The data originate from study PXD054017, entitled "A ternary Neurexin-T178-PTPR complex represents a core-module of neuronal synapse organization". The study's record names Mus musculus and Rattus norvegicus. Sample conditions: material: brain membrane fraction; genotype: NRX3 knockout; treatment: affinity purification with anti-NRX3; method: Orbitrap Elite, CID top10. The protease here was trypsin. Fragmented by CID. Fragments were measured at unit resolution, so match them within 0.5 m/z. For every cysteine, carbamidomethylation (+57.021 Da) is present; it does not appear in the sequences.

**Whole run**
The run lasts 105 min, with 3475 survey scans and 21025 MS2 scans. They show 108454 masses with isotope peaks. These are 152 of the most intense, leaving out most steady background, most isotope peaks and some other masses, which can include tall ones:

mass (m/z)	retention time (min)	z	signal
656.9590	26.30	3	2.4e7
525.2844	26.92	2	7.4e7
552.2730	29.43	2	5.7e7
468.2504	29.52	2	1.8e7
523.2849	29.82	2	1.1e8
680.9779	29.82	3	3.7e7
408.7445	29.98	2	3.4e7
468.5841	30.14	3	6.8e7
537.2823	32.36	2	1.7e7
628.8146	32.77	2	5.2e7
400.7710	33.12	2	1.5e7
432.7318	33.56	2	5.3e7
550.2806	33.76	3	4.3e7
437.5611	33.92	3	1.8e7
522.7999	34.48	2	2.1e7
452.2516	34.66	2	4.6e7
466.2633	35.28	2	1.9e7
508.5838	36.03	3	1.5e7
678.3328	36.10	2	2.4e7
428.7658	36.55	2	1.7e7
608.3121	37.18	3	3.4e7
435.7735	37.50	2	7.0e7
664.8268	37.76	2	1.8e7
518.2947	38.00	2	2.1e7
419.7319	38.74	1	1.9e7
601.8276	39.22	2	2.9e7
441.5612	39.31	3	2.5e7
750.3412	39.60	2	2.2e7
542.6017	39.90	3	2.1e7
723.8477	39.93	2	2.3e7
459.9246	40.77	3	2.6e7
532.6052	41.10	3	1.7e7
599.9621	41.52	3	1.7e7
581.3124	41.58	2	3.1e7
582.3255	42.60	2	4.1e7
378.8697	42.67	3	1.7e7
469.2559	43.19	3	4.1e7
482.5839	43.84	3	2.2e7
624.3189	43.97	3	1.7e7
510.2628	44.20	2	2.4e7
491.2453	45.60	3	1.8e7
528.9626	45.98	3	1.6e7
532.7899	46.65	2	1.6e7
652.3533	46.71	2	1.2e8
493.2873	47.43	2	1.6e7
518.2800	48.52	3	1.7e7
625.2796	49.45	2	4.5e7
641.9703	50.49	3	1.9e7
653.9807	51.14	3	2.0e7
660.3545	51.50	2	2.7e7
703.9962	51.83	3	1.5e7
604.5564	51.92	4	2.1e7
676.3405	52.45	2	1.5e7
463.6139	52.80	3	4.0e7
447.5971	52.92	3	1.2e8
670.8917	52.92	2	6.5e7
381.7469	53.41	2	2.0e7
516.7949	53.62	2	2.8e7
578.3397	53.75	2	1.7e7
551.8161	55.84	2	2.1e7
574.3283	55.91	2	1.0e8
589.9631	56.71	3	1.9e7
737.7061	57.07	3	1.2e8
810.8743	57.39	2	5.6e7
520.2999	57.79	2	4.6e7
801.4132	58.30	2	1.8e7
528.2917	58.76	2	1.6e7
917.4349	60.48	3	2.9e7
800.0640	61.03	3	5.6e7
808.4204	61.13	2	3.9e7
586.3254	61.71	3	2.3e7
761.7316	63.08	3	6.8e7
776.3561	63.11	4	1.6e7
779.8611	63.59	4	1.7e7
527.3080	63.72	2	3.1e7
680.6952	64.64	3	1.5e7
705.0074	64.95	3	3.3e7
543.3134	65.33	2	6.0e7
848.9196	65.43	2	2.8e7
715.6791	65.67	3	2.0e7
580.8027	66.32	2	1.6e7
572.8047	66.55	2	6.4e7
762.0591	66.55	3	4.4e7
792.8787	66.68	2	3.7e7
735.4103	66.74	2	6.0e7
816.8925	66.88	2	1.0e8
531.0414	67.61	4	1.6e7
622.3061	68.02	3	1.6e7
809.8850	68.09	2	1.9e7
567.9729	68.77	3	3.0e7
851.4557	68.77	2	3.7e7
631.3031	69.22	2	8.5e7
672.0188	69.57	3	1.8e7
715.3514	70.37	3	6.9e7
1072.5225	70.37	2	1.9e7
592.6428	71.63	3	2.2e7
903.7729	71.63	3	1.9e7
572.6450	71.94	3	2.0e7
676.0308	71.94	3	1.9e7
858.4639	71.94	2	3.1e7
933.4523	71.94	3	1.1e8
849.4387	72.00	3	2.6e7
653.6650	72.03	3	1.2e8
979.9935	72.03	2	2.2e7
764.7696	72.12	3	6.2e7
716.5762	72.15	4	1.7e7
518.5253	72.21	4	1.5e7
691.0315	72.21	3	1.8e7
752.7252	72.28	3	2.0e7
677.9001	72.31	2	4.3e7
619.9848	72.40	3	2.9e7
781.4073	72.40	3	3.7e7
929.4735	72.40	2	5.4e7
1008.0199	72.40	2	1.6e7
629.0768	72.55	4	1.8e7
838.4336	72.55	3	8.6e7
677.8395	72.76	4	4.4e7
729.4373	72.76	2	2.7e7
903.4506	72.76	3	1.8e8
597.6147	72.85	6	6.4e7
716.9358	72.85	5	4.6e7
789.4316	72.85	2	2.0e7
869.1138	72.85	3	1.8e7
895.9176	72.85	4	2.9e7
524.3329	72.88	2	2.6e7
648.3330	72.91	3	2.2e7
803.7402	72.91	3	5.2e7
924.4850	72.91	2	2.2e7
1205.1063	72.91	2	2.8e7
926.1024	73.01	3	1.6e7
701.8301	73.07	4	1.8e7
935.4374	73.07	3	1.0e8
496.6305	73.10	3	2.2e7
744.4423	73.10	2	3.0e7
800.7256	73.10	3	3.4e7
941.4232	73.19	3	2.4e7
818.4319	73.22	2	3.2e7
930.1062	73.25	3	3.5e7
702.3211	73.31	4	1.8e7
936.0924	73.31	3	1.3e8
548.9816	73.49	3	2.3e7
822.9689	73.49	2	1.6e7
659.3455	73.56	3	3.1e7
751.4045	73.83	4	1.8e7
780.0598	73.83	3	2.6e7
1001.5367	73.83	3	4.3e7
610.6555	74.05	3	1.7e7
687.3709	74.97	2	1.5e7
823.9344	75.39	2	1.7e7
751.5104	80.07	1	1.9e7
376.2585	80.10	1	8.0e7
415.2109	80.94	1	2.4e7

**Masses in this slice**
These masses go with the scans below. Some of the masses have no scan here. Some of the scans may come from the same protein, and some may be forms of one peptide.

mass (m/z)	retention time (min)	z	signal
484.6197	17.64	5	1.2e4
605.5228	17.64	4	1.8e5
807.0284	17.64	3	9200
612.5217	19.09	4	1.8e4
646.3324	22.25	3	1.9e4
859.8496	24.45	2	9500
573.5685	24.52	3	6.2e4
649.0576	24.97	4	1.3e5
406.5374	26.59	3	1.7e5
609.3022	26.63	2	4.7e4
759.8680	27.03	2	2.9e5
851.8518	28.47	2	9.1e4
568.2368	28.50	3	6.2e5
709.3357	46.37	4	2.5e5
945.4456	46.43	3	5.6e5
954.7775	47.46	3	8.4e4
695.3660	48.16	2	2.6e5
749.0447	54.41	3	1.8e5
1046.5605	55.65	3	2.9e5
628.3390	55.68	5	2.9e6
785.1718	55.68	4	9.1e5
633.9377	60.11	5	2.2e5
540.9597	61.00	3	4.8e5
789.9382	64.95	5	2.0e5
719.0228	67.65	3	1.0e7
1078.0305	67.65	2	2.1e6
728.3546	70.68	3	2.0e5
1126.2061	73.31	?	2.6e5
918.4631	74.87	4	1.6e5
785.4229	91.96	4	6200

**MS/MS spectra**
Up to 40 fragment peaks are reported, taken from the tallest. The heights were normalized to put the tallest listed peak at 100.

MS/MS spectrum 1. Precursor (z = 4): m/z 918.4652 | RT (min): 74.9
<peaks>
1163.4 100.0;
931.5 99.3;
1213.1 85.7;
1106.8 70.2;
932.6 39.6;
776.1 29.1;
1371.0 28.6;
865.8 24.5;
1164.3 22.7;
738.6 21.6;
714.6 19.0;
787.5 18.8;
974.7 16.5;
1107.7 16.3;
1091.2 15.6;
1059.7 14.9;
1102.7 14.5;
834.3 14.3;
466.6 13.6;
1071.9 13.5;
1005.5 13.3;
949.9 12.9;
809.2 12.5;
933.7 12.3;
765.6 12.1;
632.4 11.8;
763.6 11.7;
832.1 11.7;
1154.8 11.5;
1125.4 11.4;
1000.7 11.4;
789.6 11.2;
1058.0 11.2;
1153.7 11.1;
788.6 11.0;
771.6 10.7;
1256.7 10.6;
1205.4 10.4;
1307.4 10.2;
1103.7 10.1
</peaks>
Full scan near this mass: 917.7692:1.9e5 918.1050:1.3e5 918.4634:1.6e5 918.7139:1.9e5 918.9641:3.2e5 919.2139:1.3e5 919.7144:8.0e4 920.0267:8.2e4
Ion assignments: y8++ (466.6), y5 (632.4), b18+++ (714.6), y6 (763.6), b20+++ (776.1), b6 (787.5), b6 13C (788.6), y7 (834.3), y8 (931.5), y8 13C (932.6), b16++ (949.9), y18++ (1000.7), y9 (1059.7), b19++ (1106.8), b20++ (1163.4), b21++ (1213.1), b24++ (1371.0)
Best candidate: ERDEEQPELSTVEELIKDAIVSTQPAMMVNLR [90%]

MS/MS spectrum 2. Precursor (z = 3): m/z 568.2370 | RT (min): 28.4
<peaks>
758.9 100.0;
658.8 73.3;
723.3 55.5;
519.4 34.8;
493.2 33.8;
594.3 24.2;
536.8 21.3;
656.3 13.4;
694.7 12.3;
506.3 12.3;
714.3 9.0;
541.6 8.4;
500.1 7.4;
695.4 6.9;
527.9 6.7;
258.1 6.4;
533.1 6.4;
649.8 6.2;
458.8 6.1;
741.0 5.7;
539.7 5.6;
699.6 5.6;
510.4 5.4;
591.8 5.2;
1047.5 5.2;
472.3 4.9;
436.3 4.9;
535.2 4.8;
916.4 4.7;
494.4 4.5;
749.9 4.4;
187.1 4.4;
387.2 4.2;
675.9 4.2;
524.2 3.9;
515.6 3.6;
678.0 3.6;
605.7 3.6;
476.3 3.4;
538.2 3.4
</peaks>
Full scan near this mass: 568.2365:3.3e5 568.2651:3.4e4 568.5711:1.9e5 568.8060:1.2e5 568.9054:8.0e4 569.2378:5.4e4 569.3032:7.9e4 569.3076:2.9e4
Ion assignments: b2 (187.1), b3 (258.1), b4 (387.2), y4 (436.3), b8++ (458.8), y8++ (472.3), y5-NH3 (476.3), y5 (493.2), y13+++ (506.3), y9++ (536.8), y10++ (594.3), b10++ (605.7), y6 (656.3), y11++ (658.8), b12++ (678.0), y12-H2O++ (714.3), y12++ (723.3), y13-H2O++ (749.9), y13++ (758.9), b8 (916.4), b9 (1047.5)
Best candidate: DAAEEDERMYGSSSR [99%]

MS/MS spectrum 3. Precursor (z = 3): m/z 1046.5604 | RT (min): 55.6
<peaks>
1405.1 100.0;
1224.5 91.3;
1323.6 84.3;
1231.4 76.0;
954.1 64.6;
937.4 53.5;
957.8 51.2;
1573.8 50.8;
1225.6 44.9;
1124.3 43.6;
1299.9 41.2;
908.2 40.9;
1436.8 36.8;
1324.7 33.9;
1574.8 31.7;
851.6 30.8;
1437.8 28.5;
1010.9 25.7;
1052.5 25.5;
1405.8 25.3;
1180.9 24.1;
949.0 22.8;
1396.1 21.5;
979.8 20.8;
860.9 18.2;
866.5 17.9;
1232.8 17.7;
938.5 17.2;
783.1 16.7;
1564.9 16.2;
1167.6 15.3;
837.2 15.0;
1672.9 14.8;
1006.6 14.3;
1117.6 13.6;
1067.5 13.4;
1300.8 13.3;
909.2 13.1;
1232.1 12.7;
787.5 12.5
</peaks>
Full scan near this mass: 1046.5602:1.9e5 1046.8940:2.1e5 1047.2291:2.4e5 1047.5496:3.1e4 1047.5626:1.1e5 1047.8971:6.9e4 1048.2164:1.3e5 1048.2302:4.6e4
Ion assignments: b14++ (783.1), y14++ (787.5), y15++ (837.2), b15++ (851.6), y7 (866.5), b16++ (908.2), y8 (937.4), y8 13C (938.5), b17-NH3++ or b17-H2O++ (949.0), y17++ (954.1), b17++ (957.8), y26+++ (979.8), y18++ (1010.9), y9 (1052.5), y19++ (1067.5), b10 (1117.6), y20++ (1124.3), y10 (1167.6), y21++ (1180.9), y11 (1224.5), y11 13C (1225.6), y22++ (1231.4), y23++ (1299.9), y12 (1323.6), y12 13C (1324.7), y25++ (1405.1), y13 (1436.8), y13 13C (1437.8), b14 (1564.9), y14 (1573.8), y14 13C (1574.8), y15 (1672.9)
Best candidate: SNKPIHTIILNPHVHLVGDDAACIAYIR [99%]

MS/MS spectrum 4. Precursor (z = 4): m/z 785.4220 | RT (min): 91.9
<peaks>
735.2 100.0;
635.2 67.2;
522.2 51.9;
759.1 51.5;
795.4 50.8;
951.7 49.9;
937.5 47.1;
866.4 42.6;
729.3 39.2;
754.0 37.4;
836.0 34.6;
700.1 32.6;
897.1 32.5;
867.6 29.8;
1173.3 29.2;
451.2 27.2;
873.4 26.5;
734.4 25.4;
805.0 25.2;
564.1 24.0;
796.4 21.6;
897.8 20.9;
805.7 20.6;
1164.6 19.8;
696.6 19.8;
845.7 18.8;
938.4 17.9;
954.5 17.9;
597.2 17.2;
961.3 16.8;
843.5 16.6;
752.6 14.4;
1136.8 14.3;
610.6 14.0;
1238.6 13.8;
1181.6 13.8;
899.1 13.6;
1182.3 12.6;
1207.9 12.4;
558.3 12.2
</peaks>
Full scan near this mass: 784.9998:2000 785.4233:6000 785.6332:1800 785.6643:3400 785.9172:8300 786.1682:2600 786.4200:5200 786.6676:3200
Ion assignments: y3 (451.2), y4 (522.2), y15+++ (558.3), y5 (635.2), y6 (795.4), y6 13C (796.4), y7 (866.4), y7 13C (867.6), b16-H2O++ (899.1), y8 (937.5), y8 13C (938.4), b21++ (1136.8)
Best candidate: SNKPIHTIILNPHVHLVGDDAACIAYIR with an M+1 precursor [85%]

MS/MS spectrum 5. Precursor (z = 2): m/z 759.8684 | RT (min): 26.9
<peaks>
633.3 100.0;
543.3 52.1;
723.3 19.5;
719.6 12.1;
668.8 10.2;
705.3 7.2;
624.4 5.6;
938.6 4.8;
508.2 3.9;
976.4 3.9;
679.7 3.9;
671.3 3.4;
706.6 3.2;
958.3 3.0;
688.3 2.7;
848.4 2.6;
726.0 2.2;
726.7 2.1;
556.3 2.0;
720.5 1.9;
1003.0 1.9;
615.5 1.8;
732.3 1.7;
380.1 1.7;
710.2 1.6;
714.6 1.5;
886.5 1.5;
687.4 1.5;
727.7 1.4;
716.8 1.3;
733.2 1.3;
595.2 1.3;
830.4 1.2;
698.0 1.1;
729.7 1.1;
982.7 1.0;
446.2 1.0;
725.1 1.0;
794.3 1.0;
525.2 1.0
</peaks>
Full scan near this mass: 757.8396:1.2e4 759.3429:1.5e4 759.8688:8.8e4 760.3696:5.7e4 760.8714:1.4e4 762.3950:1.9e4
Ion assignments: y5 (543.3), y10++ (556.3), y12-H2O++ (624.4), b7 (633.3), y13++ (668.8), y6 (671.3), b9 (848.4), b10-H2O (958.3), b10 (976.4)
Best candidate: [Gln->pyro-Glu]-QAAPGPQQSQPPSSR [99%]

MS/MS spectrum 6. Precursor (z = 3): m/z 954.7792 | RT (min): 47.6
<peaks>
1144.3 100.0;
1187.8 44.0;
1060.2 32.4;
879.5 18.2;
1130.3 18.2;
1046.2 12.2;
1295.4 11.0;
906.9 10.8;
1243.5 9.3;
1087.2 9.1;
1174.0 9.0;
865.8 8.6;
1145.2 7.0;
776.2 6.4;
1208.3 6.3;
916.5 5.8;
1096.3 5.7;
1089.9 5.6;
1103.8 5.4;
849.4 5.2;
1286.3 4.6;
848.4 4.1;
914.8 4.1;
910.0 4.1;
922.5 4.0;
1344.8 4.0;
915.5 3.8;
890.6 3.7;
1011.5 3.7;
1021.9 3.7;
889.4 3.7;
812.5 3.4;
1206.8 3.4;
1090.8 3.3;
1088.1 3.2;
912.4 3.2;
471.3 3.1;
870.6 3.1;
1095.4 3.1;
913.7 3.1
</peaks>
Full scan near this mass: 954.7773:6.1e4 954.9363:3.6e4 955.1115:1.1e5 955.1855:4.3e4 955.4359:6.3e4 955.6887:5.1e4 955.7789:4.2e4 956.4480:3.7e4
Ion assignments: b5-H2O (471.3), y15++ (879.5), y17++ (1011.5), y18++ (1060.2), y19++ (1095.4), y20++ (1144.3), y21++ (1187.8), y10 (1206.8), y23++ (1295.4)
Best candidate: SSVSQSPAPTYPSDS[Formyl]HYTSLEQNVPR [15%]; alternatively SSVSQSPAPTYPS[Formyl]DSHYTSLEQNVPR [15%]

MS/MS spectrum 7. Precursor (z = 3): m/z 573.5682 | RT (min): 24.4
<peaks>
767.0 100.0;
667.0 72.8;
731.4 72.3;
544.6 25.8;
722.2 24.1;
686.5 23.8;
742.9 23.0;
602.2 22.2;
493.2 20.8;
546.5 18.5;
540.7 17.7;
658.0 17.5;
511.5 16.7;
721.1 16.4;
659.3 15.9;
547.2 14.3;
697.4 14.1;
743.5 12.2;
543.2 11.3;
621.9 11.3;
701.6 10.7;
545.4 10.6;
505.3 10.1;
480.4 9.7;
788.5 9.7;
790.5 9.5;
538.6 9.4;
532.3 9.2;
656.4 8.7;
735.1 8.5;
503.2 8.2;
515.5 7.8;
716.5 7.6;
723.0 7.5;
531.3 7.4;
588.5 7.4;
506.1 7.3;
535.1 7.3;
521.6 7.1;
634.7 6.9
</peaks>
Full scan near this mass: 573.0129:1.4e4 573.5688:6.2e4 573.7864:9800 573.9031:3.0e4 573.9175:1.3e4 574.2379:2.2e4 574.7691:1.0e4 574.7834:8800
Compared with scan 2, the neutral mass is about 15.99 Da heavier. Recurring here: scan 2's y5 and y6. Moved by the same mass, divided by the ion's charge: that scan's y8++ to 480.4, y10++ to 602.2, y11++ to 667.0, y12++ to 731.4, y13++ to 767.0.
Ion assignments: y8++ (480.4), y5 (493.2), b9++ (532.3), y10++ (602.2), y6 (656.4), y11++ (667.0), y12++ (731.4), y13++ (767.0)
Best candidate: DAAEEDERM[Oxidation]YGSSSR [99%]

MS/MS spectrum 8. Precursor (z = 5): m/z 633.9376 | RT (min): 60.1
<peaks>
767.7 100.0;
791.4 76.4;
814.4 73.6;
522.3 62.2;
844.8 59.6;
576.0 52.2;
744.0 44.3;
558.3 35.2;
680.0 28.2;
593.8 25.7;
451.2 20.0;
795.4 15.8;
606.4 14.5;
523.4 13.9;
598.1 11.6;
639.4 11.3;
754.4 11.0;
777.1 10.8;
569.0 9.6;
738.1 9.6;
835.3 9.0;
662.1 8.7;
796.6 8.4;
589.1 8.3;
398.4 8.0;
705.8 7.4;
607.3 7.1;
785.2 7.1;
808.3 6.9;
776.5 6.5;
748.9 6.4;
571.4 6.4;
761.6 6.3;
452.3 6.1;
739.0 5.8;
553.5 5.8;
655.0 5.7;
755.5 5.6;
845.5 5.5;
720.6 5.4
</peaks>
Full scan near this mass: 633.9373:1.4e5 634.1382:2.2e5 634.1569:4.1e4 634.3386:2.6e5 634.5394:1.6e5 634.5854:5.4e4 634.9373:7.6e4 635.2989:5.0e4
Ion assignments: y6++ (398.4), y3 (451.2), y3 13C (452.3), y4 (522.3), y4 13C (523.4), y15+++ (558.3), b21+++ (767.7), b22+++ (791.4), y6 (795.4), y6 13C (796.6), b23+++ (844.8)
Best candidate: S[Formyl]NKPIHTIILNPHVHLVGDDAACIAYIR [10%]; alternatively SNKPIHT[Formyl]IILNPHVHLVGDDAACIAYIR [10%]; alternatively [Formyl]-SNKPIHTIILNPHVHLVGDDAACIAYIR [10%]

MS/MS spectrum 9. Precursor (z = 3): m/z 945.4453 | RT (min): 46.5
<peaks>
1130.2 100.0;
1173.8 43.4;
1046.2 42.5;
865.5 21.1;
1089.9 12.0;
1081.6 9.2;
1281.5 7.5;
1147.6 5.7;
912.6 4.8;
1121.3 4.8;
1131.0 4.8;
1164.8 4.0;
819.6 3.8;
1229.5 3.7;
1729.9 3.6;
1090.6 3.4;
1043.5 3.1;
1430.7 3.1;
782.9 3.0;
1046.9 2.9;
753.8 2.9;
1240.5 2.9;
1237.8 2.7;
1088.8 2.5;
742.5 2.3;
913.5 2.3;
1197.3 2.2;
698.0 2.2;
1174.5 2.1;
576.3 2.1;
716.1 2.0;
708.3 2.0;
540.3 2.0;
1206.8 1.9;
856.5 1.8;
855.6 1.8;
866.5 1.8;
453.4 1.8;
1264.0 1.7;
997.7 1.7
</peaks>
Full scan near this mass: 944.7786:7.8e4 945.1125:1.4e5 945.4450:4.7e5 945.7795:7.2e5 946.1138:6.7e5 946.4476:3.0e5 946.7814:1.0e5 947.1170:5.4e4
Ion assignments: b6 (576.3), y18+++ (698.0), y6 (742.5), y20+++ (753.8), y21+++ (782.9), y15++ (865.5), y9 (1043.5), y18++ (1046.2), y19++ (1081.6), y20-H2O++ (1121.3), y20++ (1130.2), y21-H2O++ (1164.8), y21++ (1173.8), y22++ (1237.8), y23++ (1281.5), y12 (1430.7), y15 (1729.9)
Best candidate: SSVSQSPAPTYPSDSHYTSLEQNVPR [99%]

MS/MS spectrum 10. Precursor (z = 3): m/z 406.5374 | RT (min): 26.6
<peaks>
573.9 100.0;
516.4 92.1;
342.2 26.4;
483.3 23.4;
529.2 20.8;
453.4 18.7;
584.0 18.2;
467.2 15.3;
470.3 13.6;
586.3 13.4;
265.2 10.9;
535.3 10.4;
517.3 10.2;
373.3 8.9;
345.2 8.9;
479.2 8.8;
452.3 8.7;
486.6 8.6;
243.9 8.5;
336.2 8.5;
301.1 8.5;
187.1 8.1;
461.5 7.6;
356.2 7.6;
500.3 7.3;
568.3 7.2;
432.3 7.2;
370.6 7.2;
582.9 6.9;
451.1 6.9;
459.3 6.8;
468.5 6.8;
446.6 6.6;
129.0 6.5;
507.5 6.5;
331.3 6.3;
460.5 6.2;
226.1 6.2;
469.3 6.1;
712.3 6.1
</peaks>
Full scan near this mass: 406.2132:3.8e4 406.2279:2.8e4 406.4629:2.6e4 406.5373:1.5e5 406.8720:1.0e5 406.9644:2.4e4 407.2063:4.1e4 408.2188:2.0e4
Ion assignments: b2 (187.1), y2-H2O (226.1), y5++ (265.2), y3 (301.1), b7-H2O++ (336.2), y7++ (342.2), b7++ (345.2), y4 (432.3), y9++ (452.3), b9++ (459.3), b10-NH3++ or b10-H2O++ (479.2), y10++ (516.4), y5 (529.2), b5 (535.3), y11++ (573.9), y6 (586.3)
Best candidate: ADKYGPGPMGPK [99%]

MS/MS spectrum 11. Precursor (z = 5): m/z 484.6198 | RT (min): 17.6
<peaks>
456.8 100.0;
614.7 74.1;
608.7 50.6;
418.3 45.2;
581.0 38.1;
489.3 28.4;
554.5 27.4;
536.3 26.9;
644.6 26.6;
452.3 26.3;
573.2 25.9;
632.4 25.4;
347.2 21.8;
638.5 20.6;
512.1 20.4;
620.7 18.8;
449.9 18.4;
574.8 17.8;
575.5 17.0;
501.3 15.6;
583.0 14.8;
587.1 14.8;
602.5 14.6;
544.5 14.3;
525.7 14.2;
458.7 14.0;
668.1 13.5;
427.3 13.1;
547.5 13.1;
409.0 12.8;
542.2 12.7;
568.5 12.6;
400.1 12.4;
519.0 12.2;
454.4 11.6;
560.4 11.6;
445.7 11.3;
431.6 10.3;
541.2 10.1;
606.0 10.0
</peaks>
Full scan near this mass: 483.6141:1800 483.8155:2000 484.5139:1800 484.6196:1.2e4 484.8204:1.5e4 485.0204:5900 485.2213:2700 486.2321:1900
Ion assignments: y3 (347.2), y4 (418.3), b4 (427.3), y5 (489.3), y6 (560.4)
Best candidate: HSDSGSDSKHDATASSSTTAAATAR [90%]

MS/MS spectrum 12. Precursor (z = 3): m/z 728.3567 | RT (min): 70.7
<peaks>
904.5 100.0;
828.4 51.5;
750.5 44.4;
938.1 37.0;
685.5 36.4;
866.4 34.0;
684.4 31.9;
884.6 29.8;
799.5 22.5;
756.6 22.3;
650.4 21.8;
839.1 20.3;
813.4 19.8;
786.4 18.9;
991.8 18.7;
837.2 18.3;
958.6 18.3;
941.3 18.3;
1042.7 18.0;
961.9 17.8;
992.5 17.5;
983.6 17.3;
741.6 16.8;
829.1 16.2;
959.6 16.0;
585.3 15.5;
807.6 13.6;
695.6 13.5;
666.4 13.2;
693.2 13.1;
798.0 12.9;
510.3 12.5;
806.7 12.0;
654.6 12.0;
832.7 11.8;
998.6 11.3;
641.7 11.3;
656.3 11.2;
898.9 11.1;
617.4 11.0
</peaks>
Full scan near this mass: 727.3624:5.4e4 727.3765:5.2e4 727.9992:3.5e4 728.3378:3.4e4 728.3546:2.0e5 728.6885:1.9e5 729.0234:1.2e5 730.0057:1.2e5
Ion assignments: y4 (510.3), y11++ (650.4), b6-H2O (666.4), b6 (684.4), y12++ (685.5), y13++ (750.5), y6 (786.4), b7 (813.4), b15-H2O++ (828.4), b8-H2O (866.4), b8 (884.6), y8 (958.6), y17++ (992.5), y18++ (1042.7)
Best candidate: VTEQLIEAINNGDFEAYT[Formyl]K [85%]

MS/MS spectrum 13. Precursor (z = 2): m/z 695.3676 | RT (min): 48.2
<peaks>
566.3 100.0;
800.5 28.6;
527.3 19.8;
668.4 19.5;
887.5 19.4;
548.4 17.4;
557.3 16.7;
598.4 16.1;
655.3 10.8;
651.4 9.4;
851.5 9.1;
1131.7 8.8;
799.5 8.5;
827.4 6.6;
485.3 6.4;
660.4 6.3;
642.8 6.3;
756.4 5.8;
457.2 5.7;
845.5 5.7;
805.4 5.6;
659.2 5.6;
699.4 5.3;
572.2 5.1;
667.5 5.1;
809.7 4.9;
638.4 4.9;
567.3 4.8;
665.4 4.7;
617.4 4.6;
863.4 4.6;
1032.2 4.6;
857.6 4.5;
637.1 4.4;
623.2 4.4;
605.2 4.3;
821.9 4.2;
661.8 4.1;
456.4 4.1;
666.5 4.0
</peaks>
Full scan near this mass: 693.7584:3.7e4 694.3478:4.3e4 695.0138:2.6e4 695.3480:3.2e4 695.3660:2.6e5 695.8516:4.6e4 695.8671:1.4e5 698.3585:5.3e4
Ion assignments: b4-H2O (485.3), y5 (527.3), y11-H2O++ (557.3), y11++ (566.3), b5-H2O (572.2), y6 (598.4), y7 (699.4), y8 (800.5), b8 (863.4), y9 (887.5), y11 (1131.7)
Best candidate: EEPFSTTAPAVIK [99%]

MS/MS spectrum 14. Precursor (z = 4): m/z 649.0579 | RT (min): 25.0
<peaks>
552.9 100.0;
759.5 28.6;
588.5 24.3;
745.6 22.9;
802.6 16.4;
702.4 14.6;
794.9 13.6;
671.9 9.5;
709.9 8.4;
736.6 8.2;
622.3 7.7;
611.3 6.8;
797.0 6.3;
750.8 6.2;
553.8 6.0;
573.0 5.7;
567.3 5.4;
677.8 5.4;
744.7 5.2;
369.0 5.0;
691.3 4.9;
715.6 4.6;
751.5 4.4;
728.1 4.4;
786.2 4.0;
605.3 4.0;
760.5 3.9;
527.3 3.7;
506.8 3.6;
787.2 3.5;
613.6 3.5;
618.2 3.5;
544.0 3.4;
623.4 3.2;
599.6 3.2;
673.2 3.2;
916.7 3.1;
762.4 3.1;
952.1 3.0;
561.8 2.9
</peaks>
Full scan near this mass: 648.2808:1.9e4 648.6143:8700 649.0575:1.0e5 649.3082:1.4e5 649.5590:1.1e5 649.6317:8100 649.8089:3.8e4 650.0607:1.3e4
Ion assignments: y11++ (552.9), y12++ (588.5), y20-H2O+++ (671.9), b7 (691.3), y14++ (702.4), b14++ (709.9), b15-H2O++ (736.6), b15++ (745.6), y15++ (759.5), b8 (762.4), y16++ (794.9), y24+++ (802.6), y19++ (952.1)
Best candidate: TSSSSLQADQANNNAPGPRPGSGSHR [90%]

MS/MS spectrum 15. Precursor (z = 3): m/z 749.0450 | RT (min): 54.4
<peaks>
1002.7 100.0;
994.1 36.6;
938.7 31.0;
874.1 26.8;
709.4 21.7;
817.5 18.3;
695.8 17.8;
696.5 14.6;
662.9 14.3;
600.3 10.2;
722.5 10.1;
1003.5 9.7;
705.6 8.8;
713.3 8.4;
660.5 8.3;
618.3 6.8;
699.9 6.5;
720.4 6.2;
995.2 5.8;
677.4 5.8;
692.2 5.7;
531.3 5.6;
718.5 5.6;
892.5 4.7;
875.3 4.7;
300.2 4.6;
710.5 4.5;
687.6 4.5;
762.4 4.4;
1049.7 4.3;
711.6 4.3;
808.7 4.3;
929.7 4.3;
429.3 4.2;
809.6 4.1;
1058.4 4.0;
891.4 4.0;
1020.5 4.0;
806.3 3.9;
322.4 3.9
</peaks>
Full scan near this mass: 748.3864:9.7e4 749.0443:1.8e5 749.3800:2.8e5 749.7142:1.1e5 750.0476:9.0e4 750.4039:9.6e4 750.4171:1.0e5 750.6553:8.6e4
Ion assignments: y2 (322.4), y10++ (660.5), y16-H2O+++ or b11++ (662.9), y5 (677.4), y11++ (695.8), b12++ (720.4), b6-H2O (722.5), y6 (806.3), y13++ (817.5), y14++ (874.1), y15++ (938.7), y16++ (1002.7)
Best candidate: LQQELQDARDQNELLEFR [99%]

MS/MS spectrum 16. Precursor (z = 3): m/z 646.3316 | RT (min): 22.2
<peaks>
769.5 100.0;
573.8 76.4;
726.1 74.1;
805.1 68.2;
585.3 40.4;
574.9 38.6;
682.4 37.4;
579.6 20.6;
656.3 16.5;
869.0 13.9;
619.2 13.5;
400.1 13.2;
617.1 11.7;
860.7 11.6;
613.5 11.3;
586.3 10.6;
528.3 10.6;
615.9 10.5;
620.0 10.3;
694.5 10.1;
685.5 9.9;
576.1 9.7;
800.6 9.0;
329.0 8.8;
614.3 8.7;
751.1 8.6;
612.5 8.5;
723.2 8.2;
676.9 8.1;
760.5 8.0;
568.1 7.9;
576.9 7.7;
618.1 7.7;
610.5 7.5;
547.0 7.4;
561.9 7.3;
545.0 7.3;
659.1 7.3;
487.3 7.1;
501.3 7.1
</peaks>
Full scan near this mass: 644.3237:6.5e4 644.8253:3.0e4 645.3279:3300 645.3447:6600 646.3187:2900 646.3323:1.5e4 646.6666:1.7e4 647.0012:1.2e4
Ion assignments: b3 (329.0), b4 (400.1), b5 (487.3), y17+++ (579.6), y5 (585.3), y5 13C (586.3), y6 (656.3), b14++ (676.9), y13++ (682.4), y14++ (726.1), y15-H2O++ (760.5), y15++ (769.5), y16++ (805.1), y17++ (869.0)
Best candidate: AEQASSS[Formyl]KPPAAKAPQQGR [20%]; alternatively AEQASSSKPPAAK[Formyl]APQQGR [10%]

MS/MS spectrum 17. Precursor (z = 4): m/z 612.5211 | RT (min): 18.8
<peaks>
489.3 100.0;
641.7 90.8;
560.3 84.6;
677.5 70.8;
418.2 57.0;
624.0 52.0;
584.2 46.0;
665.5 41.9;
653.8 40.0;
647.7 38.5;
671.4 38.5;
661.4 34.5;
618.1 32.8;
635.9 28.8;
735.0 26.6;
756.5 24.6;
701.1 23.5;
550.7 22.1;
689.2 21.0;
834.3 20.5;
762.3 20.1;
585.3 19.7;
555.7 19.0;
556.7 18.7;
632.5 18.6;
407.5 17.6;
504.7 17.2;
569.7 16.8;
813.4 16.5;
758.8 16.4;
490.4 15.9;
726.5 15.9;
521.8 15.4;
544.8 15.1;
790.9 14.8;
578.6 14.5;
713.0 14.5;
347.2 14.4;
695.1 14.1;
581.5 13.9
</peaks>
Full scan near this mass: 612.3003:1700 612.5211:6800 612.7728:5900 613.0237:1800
Ion assignments: y3 (347.2), y4 (418.2), y5 (489.3), y5 13C (490.4), y6 (560.3), b20+++ (653.8), y7 (661.4), b13++ (677.5), b14++ (713.0), b15++ (756.5), y8 (762.3), b16-H2O++ (790.9), b17-H2O++ (834.3)
Best candidate: HSDSGS[Formyl]DSKHDATASSSTTAAATAR [15%]; alternatively HS[Formyl]DSGSDSKHDATASSSTTAAATAR [15%]; alternatively HSDS[Formyl]GSDSKHDATASSSTTAAATAR [15%]; alternatively HSDSGSDS[Formyl]KHDATASSSTTAAATAR [15%]

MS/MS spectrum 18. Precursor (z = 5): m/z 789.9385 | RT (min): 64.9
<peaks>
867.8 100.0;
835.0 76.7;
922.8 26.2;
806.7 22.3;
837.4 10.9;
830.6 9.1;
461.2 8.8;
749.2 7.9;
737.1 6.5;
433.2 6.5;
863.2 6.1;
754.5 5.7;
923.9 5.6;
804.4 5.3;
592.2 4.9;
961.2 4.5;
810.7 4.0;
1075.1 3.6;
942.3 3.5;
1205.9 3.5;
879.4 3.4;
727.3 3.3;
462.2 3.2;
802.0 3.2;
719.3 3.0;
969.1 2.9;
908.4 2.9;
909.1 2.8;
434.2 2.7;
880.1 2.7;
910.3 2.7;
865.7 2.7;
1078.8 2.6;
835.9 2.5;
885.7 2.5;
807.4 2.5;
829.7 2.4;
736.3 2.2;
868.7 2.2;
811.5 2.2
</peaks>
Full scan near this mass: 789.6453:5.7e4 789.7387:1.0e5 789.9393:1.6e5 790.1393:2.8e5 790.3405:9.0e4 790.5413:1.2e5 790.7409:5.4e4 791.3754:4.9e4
Ion assignments: b4-H2O (461.2), b4-H2O 13C (462.2), b5-H2O (592.2), y6-H2O (830.6), y21+++ (837.4)
Best candidate: EEGYMLDDSHCVVSDSEAYHLGQEETDWFDKPR with an M+1 precursor [90%]

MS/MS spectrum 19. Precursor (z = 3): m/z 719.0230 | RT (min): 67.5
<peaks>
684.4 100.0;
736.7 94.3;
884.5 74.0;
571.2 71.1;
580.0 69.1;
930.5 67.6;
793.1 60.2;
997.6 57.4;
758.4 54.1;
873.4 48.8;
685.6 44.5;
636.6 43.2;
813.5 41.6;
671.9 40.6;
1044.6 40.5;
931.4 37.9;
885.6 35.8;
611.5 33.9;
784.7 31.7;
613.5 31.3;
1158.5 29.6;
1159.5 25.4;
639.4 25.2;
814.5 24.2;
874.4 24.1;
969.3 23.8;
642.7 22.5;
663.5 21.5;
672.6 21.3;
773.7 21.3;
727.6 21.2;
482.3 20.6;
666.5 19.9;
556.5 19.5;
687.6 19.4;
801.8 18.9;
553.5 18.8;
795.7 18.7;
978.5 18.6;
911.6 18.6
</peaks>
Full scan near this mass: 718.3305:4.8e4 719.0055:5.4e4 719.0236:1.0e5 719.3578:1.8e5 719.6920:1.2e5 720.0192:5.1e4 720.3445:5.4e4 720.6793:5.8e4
Compared with scan 12, the neutral mass is about 28.00 Da lighter. Recurring here: that scan's b6, b7 and b8. Moved by the same mass, divided by the ion's charge: scan 12's y4 to 482.3, y6 to 758.4, y8 to 930.5, y11++ to 636.6, y12++ to 671.9.
Ion assignments: y4 (482.3), b10++ (556.5), y10++ (580.0), y5 (611.5), b11++ (613.5), y11++ (636.6), b6-H2O (666.5), y12++ (671.9), b6 (684.4), b6 13C (685.6), y13++ (736.7), y6 (758.4), y14++ (793.1), b7 (813.5), b7 13C (814.5), y7 (873.4), y7 13C (874.4), b8 (884.5), b8 13C (885.6), y8 (930.5), y8 13C (931.4), b9 (997.6), y9 (1044.6), y10 (1158.5), y10 13C (1159.5)
Best candidate: VTEQLIEAINNGDFEAYTK [99%]

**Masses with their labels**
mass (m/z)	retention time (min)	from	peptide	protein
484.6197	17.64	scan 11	HSDSGSDSKHDATASSSTTAAATAR	Bsn
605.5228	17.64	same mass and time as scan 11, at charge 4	HSDSGSDSKHDATASSSTTAAATAR	Bsn
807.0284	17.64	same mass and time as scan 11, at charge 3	HSDSGSDSKHDATASSSTTAAATAR	Bsn
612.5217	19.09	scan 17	HSDSGS[Formyl]DSKHDATASSSTTAAATAR (only a guess)	Bsn, if the peptide is right
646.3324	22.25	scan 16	AEQASSS[Formyl]KPPAAKAPQQGR (only a guess)	Bsn, if the peptide is right
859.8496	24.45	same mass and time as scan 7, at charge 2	DAAEEDERM[Oxidation]YGSSSR	Bsn
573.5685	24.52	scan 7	DAAEEDERM[Oxidation]YGSSSR	Bsn
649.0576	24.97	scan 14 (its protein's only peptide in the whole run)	TSSSSLQADQANNNAPGPRPGSGSHR	Zdhhc8 (rests on one peptide)
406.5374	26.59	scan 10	ADKYGPGPMGPK	Bsn
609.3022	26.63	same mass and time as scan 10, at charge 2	ADKYGPGPMGPK	Bsn
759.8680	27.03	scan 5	[Gln->pyro-Glu]-QAAPGPQQSQPPSSR	Bsn
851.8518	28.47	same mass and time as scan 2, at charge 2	DAAEEDERMYGSSSR	Bsn
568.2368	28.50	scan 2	DAAEEDERMYGSSSR	Bsn
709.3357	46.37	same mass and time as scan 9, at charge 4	SSVSQSPAPTYPSDSHYTSLEQNVPR	Bsn
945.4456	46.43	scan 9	SSVSQSPAPTYPSDSHYTSLEQNVPR	Bsn
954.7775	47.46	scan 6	SSVSQSPAPTYPSDS[Formyl]HYTSLEQNVPR (only a guess)	Bsn, if the peptide is right
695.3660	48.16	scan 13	EEPFSTTAPAVIK	Bsn
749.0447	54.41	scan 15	LQQELQDARDQNELLEFR	Jakmip2
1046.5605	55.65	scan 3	SNKPIHTIILNPHVHLVGDDAACIAYIR	Camk2d
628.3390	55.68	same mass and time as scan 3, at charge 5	SNKPIHTIILNPHVHLVGDDAACIAYIR	Camk2d
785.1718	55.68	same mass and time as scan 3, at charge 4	SNKPIHTIILNPHVHLVGDDAACIAYIR	Camk2d
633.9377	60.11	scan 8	S[Formyl]NKPIHTIILNPHVHLVGDDAACIAYIR (only a guess)	Camk2d, if the peptide is right
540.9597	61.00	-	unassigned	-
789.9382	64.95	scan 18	EEGYMLDDSHCVVSDSEAYHLGQEETDWFDKPR with an M+1 precursor	Bsn
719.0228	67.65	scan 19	VTEQLIEAINNGDFEAYTK	Camk2d
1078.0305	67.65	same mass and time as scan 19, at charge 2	VTEQLIEAINNGDFEAYTK	Camk2d
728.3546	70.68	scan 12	VTEQLIEAINNGDFEAYT[Formyl]K	Camk2d
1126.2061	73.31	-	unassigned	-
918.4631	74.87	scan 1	ERDEEQPELSTVEELIKDAIVSTQPAMMVNLR	C2cd2l
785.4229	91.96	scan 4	SNKPIHTIILNPHVHLVGDDAACIAYIR with an M+1 precursor	Camk2d

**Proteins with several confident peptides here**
- Scans 2, 5, 7, 9, 10, 11, 13 and 18: 7 peptides of Protein bassoon (Bsn, O88737, Mus musculus). These scans cover residues 2312-2324, 2644-2668, 3213-3238, 3340-3351, 3438-3452, 3565-3597 and 3760-3774 of its 3942 residues. Scans 6, 16 and 17 may belong here too.
- Scans 3, 4, 12 and 19: 2 peptides of Calcium/calmodulin-dependent protein kinase type II subunit delta (Camk2d, Q6PHZ2, Mus musculus). These scans cover residues 353-371 and 406-433 of its 499 residues. Scan 8 may belong here too.